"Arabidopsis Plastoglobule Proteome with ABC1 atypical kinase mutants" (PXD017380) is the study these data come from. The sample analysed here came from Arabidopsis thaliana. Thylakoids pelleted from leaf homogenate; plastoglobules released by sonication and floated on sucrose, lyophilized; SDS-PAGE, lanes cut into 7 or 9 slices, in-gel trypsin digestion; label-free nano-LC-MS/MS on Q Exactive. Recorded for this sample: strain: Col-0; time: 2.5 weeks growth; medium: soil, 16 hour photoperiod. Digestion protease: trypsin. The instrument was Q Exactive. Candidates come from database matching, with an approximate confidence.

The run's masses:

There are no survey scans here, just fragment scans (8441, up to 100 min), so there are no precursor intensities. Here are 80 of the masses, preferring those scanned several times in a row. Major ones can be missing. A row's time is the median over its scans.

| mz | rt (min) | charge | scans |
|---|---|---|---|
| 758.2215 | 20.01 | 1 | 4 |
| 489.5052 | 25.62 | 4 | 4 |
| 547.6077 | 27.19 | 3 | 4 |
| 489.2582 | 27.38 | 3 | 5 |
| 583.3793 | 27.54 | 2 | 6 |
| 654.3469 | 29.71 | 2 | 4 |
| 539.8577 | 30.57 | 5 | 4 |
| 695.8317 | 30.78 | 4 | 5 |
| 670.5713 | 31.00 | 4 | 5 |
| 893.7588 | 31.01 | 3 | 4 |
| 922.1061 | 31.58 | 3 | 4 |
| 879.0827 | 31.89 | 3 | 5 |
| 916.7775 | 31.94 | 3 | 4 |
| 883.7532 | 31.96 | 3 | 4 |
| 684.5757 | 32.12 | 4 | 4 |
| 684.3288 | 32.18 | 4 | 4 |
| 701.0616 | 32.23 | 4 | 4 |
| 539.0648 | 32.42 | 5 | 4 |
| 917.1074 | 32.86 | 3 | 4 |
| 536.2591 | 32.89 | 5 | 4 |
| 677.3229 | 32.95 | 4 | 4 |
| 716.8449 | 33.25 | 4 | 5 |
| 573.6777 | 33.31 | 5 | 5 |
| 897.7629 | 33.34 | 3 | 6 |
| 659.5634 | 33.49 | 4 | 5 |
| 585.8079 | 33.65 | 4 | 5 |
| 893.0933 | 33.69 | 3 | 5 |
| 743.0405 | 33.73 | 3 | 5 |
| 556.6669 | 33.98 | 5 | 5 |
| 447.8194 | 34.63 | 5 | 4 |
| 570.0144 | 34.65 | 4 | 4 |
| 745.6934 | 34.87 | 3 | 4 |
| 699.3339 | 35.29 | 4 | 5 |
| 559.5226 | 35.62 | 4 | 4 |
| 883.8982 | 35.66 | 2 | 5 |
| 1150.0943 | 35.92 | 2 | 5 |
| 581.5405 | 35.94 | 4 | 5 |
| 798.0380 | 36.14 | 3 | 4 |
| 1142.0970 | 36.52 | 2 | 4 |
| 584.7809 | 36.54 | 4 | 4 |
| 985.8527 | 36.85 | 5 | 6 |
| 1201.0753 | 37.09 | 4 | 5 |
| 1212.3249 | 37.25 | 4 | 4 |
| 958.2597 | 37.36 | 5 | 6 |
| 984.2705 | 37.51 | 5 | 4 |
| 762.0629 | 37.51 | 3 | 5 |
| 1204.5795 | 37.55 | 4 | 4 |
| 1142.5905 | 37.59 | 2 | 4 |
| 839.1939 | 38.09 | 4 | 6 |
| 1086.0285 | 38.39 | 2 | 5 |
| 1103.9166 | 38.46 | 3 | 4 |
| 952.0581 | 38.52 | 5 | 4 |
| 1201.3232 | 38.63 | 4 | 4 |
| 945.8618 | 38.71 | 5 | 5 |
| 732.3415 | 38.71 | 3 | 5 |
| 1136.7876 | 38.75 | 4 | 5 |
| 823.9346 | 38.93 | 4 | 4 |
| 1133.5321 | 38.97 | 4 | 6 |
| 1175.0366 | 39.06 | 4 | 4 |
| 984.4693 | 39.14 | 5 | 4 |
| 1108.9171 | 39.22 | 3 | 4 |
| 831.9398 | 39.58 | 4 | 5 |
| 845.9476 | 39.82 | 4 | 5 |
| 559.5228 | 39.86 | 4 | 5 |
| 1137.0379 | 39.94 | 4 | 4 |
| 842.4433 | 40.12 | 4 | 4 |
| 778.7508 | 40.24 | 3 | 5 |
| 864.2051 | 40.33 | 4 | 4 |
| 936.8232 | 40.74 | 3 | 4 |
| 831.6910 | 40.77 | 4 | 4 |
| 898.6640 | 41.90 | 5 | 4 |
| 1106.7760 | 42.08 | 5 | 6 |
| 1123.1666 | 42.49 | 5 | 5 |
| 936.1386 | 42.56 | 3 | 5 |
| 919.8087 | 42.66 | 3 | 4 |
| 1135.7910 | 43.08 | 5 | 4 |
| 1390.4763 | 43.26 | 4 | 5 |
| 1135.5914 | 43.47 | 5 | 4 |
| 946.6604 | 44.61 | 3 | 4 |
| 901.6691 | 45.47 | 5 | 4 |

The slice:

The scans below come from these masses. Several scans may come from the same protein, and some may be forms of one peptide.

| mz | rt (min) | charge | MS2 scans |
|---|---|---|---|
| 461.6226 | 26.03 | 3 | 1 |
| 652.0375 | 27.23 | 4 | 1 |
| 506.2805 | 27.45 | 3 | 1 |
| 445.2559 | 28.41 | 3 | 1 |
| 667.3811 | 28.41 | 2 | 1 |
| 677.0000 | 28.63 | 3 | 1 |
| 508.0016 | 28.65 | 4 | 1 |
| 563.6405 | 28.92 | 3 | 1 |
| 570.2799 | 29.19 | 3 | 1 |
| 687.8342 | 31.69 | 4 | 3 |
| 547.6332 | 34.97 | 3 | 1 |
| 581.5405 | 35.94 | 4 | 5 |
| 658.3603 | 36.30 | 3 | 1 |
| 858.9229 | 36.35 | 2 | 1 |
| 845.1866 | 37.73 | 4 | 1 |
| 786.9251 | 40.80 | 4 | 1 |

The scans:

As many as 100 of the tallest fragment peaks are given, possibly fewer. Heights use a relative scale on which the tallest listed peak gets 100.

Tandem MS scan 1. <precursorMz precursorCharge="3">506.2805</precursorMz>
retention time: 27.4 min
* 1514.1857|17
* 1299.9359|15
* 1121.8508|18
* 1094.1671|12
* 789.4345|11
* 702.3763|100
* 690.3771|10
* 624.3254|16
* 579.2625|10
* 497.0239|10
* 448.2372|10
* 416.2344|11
Identified fragments: 448.2372: y4 | 690.3771: y6 +LE | 789.4345: y7 +V | 624.3254: y11 2+ | 702.3763: y13 2+ +GV
Candidate sequences:
1. IGVDNTKVLEATEK, 0.90
Source protein: Chaperone protein ClpB3, chloroplastic (CLPB3, Q9LF37)

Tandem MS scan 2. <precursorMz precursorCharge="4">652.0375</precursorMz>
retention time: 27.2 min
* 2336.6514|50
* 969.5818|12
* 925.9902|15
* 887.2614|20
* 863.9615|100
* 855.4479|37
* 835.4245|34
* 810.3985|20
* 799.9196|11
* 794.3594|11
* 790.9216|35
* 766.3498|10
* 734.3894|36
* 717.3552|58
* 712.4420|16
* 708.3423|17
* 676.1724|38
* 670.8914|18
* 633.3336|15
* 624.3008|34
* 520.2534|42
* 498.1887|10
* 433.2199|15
Identified fragments: no assignments
Candidate sequences: none found

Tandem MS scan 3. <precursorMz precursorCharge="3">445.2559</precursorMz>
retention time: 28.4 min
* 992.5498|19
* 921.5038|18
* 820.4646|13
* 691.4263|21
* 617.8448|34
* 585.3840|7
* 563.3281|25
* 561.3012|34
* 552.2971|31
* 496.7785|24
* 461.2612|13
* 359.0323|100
Identified fragments: 563.3281: y4 | 691.4263: y5 +K | 820.4646: y6 +E | 921.5038: y7 +T | 461.2612: y7 2+ | 992.5498: y8 +A | 496.7785: y8 2+ | 561.3012: y9 2+ +E | 617.8448: y10 2+ +L | 552.2971: y9-H2O 2+
Candidate sequences:
1. VLEATEKFIQR, 0.99
Source protein: Chaperone protein ClpB3, chloroplastic (CLPB3, Q9LF37)

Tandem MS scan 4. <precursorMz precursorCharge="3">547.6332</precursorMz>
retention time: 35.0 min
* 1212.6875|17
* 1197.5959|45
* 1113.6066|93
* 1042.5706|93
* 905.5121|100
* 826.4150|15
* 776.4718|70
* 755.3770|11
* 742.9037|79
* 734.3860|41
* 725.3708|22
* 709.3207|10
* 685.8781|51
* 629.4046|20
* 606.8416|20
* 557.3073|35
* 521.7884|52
Identified fragments: 629.4046: y5 | 776.4718: y6 +F | 905.5121: y7 +E | 1042.5706: y8 +H | 521.7884: y8 2+ | 1113.6066: y9 +A | 557.3073: y9 2+ | 1212.6875: y10 +V | 606.8416: y10 2+ | 685.8781: y12 2+ +GT | 742.9037: y13 2+ +N | 734.3860: y13-NH3 2+ | 725.3708: b14-NH3 2+
Candidate sequences:
1. GVNGTVAHEFIIDLR, 0.99
Source protein: Glycine dehydrogenase (decarboxylating) 1, mitochondrial (GLDP1, Q94B78) (or a close relative)

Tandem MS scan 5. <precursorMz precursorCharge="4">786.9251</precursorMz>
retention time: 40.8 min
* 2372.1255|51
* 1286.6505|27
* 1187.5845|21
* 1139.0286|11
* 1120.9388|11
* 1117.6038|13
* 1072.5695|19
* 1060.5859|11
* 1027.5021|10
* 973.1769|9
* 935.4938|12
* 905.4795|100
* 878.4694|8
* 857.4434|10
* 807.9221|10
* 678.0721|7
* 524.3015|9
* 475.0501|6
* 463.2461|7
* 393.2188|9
Identified fragments: 393.2188: y3 +FAR | 935.4938: y8 | 1072.5695: y9 +H | 1187.5845: y10 +D | 1286.6505: y11 +V | 905.4795: y16 2+ | 973.1769: y27 3+
Candidate sequences:
1. NLGSDPSKINPLVPVDLVVDHSIQVDFAR, 0.90
Source protein: Aconitate hydratase 2, mitochondrial (ACO2, Q94A28)

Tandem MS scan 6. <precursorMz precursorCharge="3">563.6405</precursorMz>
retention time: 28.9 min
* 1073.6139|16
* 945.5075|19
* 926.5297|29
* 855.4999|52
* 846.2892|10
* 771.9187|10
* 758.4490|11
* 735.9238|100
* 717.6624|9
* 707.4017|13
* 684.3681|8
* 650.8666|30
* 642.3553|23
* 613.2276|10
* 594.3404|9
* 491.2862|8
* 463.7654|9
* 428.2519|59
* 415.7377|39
Identified fragments: 415.7377: y7 2+ | 945.5075: y8 +D | 1073.6139: y9 +K | 650.8666: y11 2+ +NL | 707.4017: y12 2+ +I | 735.9238: y13 2+ +G | 771.9187: b14 2+ | 642.3553: y11-NH3 2+ | 428.2519: int. LKDA
Candidate sequences:
1. SMGINLKDARVEVEK, 0.90
Source protein: Chaperone protein ClpC1, chloroplastic (CLPC1, Q9FI56)

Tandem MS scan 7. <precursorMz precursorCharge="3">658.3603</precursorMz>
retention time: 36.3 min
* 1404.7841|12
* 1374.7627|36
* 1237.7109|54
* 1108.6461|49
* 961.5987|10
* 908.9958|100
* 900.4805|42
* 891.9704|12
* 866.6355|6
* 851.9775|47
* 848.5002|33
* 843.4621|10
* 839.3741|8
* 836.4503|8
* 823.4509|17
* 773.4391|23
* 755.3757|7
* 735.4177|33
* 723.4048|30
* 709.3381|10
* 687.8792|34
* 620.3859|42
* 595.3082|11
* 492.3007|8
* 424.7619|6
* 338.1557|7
Against scan 4, the neutral mass is about 332.18 Da heavier. Shifted by that mass, divided by the ion's charge: that scan's y5 to 961.5987 (y8 here), y6 to 1108.6461 (y9 here), y7 to 1237.7109 (y10 here), y8 to 1374.7627 (y11 here), y8 2+ to 687.8792 (y11 2+ here).
Identified fragments: 620.3859: y5 | 735.4177: y6 +D | 848.5002: y7 +I | 424.7619: y7 2+ | 961.5987: y8 +I | 1108.6461: y9 +F | 1237.7109: y10 +E | 1374.7627: y11 +H | 687.8792: y11 2+ | 723.4048: y12 2+ +A | 823.4509: y14 2+ +TV | 851.9775: y15 2+ +G | 908.9958: y16 2+ +N | 843.4621: y15-NH3 2+ | 900.4805: y16-NH3 2+
Candidate sequences:
1. GVNGTVAHEFIIDLRGFK, 0.99
Source protein: Glycine dehydrogenase (decarboxylating) 1, mitochondrial (GLDP1, Q94B78) (or a close relative)

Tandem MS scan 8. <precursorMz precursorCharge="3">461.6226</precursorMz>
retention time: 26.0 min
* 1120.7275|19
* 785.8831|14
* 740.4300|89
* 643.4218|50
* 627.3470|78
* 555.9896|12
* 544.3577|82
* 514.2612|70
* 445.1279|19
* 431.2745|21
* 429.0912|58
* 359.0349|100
Identified fragments: 431.2745: y3 +QRK | 544.3577: y4 +I | 643.4218: y5 +V | 514.2612: b4 | 627.3470: b5 +I | 740.4300: b6 +L
Candidate sequences:
1. IRDEILVIQRK, 0.99
Source protein: Alpha-glucan water dikinase 1, chloroplastic (GWD1, Q9SAC6)

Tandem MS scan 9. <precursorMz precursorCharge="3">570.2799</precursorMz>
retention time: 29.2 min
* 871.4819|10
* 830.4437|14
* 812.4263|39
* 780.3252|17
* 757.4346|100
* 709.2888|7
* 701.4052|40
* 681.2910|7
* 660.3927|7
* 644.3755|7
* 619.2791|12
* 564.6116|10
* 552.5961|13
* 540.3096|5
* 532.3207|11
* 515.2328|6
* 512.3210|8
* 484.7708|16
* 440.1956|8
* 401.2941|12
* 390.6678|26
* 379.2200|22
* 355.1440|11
Identified fragments: 401.2941: y3 +IIR | 644.3755: y5 +NE | 701.4052: y6 +G | 830.4437: y7 +E | 709.2888: b6 | 355.1440: b6 2+ | 780.3252: b7 +A | 390.6678: b7 2+ | 440.1956: b8 2+ +V | 512.3210: y4-H2O | 812.4263: y7-H2O | 681.2910: a6 | 564.6116: precursor-NH3 3+
Candidate sequences:
1. NEGRDLAVEGNEIIR + an aluminium ion in place of three protons (+23.958 Da) (site open), 0.40
Source protein: Ribulose bisphosphate carboxylase large chain (rbcL, O03042), if the peptide is right

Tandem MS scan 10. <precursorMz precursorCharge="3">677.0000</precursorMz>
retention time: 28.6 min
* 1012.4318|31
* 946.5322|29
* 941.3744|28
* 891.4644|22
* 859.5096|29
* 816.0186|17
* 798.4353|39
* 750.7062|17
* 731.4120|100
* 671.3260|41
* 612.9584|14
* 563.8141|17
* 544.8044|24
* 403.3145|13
Identified fragments: 731.4120: y6 | 859.5096: y7 +K | 946.5322: y8 +S | 544.8044: y10 2+ +AA | 798.4353: y15 2+ | 891.4644: y17 2+ +DA | 941.3744: b9 | 1012.4318: b10 +A | 671.3260: precursor-NH3 3+
Candidate sequences:
1. C(+57.02)SDAHAIADAASKSEINLR, 0.90
Source protein: Glycine dehydrogenase (decarboxylating) 1, mitochondrial (GLDP1, Q94B78)

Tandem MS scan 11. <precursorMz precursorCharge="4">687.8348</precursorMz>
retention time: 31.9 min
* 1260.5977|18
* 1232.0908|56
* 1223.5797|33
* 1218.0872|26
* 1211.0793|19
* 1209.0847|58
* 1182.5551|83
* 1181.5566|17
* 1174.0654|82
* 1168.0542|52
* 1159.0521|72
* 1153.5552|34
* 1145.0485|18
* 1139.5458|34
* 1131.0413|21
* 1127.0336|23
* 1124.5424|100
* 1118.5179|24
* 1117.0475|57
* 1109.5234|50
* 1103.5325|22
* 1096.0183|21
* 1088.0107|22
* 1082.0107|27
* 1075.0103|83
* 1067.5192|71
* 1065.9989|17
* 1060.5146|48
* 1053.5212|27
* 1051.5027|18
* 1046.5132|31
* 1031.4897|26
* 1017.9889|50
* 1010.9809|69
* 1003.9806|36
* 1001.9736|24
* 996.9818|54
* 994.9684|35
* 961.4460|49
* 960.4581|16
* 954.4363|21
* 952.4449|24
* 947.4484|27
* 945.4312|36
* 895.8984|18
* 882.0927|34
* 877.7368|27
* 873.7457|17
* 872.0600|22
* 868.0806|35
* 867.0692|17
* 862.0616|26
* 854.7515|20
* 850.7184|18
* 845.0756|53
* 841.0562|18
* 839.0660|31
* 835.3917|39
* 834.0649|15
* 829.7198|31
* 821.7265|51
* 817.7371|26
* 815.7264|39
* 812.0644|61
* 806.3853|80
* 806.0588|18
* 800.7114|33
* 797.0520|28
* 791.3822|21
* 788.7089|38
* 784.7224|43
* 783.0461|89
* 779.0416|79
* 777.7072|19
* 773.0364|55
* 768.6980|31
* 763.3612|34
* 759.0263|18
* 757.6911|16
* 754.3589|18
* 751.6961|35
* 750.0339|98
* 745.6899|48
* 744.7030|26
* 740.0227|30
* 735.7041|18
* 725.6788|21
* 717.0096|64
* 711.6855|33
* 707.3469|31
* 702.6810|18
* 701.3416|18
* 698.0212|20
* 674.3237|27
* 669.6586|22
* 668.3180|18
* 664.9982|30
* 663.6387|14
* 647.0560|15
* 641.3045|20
Identified fragments: no assignments
Candidate sequences: unassigned

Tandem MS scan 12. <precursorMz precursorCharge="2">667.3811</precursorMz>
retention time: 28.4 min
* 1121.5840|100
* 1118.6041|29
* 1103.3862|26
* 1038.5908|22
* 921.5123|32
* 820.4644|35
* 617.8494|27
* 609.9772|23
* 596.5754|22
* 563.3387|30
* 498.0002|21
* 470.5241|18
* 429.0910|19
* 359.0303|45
Same neutral mass as scan 3, in a different charge state and at about the same time. Shared peaks include that scan's y4, y6, y7 and y10 2+.
Identified fragments: 563.3387: y4 | 820.4644: y6 +EK | 921.5123: y7 +T | 1121.5840: y9 +EA | 617.8494: y10 2+ +L
Candidate sequences:
1. VLEATEKFIQR, 0.99
Source protein: Chaperone protein ClpB3, chloroplastic (CLPB3, Q9LF37)

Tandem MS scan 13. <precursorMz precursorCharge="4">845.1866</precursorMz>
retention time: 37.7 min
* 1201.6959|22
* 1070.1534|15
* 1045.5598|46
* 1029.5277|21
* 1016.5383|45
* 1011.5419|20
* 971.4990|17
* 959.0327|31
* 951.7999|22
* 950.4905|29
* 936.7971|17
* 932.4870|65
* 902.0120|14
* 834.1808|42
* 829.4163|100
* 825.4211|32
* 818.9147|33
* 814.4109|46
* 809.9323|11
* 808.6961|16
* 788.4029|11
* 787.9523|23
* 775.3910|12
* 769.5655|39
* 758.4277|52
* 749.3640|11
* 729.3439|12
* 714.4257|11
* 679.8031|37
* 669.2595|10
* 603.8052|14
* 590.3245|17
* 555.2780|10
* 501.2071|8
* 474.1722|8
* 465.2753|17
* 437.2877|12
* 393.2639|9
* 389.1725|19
Identified fragments: no assignments
Candidate sequences: unassigned

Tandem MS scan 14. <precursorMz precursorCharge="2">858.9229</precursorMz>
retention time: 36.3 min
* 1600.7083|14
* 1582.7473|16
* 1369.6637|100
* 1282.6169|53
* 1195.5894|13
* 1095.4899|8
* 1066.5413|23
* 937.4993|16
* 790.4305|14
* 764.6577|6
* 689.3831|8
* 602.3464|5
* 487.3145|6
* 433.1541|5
Identified fragments: 602.3464: y6 | 689.3831: y7 +S | 790.4305: y8 +T | 937.4993: y9 +F | 1066.5413: y10 +E | 1195.5894: y11 +E | 1282.6169: y12 +S | 433.1541: int. SSEE
Candidate sequences:
1. YAISSEEFTSDLVGAK, 0.99
Source protein: Alpha-glucan water dikinase 1, chloroplastic (GWD1, Q9SAC6)

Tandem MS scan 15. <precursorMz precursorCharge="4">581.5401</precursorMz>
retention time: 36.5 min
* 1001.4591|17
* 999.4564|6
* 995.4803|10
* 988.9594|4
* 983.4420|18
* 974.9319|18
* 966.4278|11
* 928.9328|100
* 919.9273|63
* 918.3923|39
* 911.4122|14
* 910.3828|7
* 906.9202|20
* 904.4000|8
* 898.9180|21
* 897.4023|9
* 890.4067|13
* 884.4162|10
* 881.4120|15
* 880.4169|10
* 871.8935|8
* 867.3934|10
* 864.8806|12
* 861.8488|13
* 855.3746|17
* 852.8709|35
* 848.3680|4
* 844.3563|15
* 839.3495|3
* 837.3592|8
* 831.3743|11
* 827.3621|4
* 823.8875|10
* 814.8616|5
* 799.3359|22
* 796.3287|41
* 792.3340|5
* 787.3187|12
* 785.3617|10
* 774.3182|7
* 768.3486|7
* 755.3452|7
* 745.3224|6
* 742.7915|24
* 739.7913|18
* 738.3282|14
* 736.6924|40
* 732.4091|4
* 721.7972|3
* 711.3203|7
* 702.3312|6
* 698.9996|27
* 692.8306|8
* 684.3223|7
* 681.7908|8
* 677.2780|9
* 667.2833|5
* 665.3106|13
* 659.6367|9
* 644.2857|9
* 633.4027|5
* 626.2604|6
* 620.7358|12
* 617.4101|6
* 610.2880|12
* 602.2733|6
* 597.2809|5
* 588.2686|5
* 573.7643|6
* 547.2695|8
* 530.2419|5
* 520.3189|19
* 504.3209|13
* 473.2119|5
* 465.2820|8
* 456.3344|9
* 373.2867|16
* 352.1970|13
Identified fragments: 373.2867: y3 +LIK | 520.3189: y4 +M(+15.99) | 633.4027: y5 +I | 1001.4591: y8 +D(+23.96)ND | 665.3106: y11 2+ +NTL | 881.4120: y15 2+ | 465.2820: b4 | 983.4420: y8-H2O | 837.3592: b15-NH3 2+
Candidate sequences:
1. IITHPNFNGNTLDNDIM(+15.99)LIK + an aluminium ion in place of three protons (+23.958 Da) (site open), 0.40
Source protein: Trypsin (P00761, Sus scrofa), a common contaminant, if the peptide is right

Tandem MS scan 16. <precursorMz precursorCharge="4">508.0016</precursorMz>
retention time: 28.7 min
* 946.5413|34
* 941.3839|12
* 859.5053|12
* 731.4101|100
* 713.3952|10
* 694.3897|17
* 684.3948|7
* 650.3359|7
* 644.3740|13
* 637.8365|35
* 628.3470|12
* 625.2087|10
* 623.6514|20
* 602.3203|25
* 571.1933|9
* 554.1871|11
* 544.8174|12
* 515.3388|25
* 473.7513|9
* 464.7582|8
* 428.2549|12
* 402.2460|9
Same neutral mass as scan 10, at another charge and at about the same time. Shared peaks include scan 10's b9, y6, y7, y8 and y10 2+.
Identified fragments: 402.2460: y3 +NLR | 515.3388: y4 +I | 644.3740: y5 +E | 731.4101: y6 +S | 859.5053: y7 +K | 946.5413: y8 +S | 544.8174: y10 2+ +AA | 602.3203: y11 2+ +D | 637.8365: y12 2+ +A | 694.3897: y13 2+ +I | 623.6514: y18 3+ | 571.1933: b5 | 941.3839: b9 | 713.3952: y6-H2O | 464.7582: y8-H2O 2+
Candidate sequences:
1. C(+57.02)SDAHAIADAASKSEINLR, 0.99
Source protein: Glycine dehydrogenase (decarboxylating) 1, mitochondrial (GLDP1, Q94B78)

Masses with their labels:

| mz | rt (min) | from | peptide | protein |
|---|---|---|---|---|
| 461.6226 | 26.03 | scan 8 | IRDEILVIQRK | GWD1 |
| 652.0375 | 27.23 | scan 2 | unassigned | - |
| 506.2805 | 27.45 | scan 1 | IGVDNTKVLEATEK | CLPB3 |
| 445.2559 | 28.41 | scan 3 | VLEATEKFIQR | CLPB3 |
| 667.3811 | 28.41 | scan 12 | VLEATEKFIQR | CLPB3 |
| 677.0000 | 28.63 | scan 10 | C(+57.02)SDAHAIADAASKSEINLR | GLDP1 |
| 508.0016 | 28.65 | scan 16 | C(+57.02)SDAHAIADAASKSEINLR | GLDP1 |
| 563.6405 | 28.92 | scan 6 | SMGINLKDARVEVEK | CLPC1 |
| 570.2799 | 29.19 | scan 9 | NEGRDLAVEGNEIIR + an aluminium ion in place of three protons (+23.958 Da) (site open) (only a guess) | rbcL, if the peptide is right |
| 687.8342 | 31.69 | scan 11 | unassigned | - |
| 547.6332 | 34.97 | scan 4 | GVNGTVAHEFIIDLR | GLDP1 (or a close relative) |
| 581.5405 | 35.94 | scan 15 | IITHPNFNGNTLDNDIM(+15.99)LIK, carrying an aluminium ion in place of three protons (+23.958 Da) at an undetermined site (only a guess) | Trypsin (P00761) of Sus scrofa, a contaminant, if the peptide is right |
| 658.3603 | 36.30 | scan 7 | GVNGTVAHEFIIDLRGFK | GLDP1 (or a close relative) |
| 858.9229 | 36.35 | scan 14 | YAISSEEFTSDLVGAK | GWD1 |
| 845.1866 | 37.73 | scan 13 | unassigned | - |
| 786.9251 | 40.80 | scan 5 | NLGSDPSKINPLVPVDLVVDHSIQVDFAR | ACO2 |

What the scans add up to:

- Scans 1, 3 and 12: 2 peptides of Chaperone protein ClpB3, chloroplastic (CLPB3, Q9LF37). These scans cover residues 129-146 of its 968 residues.
- Scans 4, 7, 10 and 16: 3 peptides of Glycine dehydrogenase (decarboxylating) 1, mitochondrial (GLDP1, Q94B78). These scans cover residues 463-481 and 877-894 of its 1037 residues. 2 of the peptides could also come from a close relative.
- Scans 8 and 14: 2 peptides of Alpha-glucan water dikinase 1, chloroplastic (GWD1, Q9SAC6). These scans cover residues 606-616 and 1081-1096 of its 1399 residues.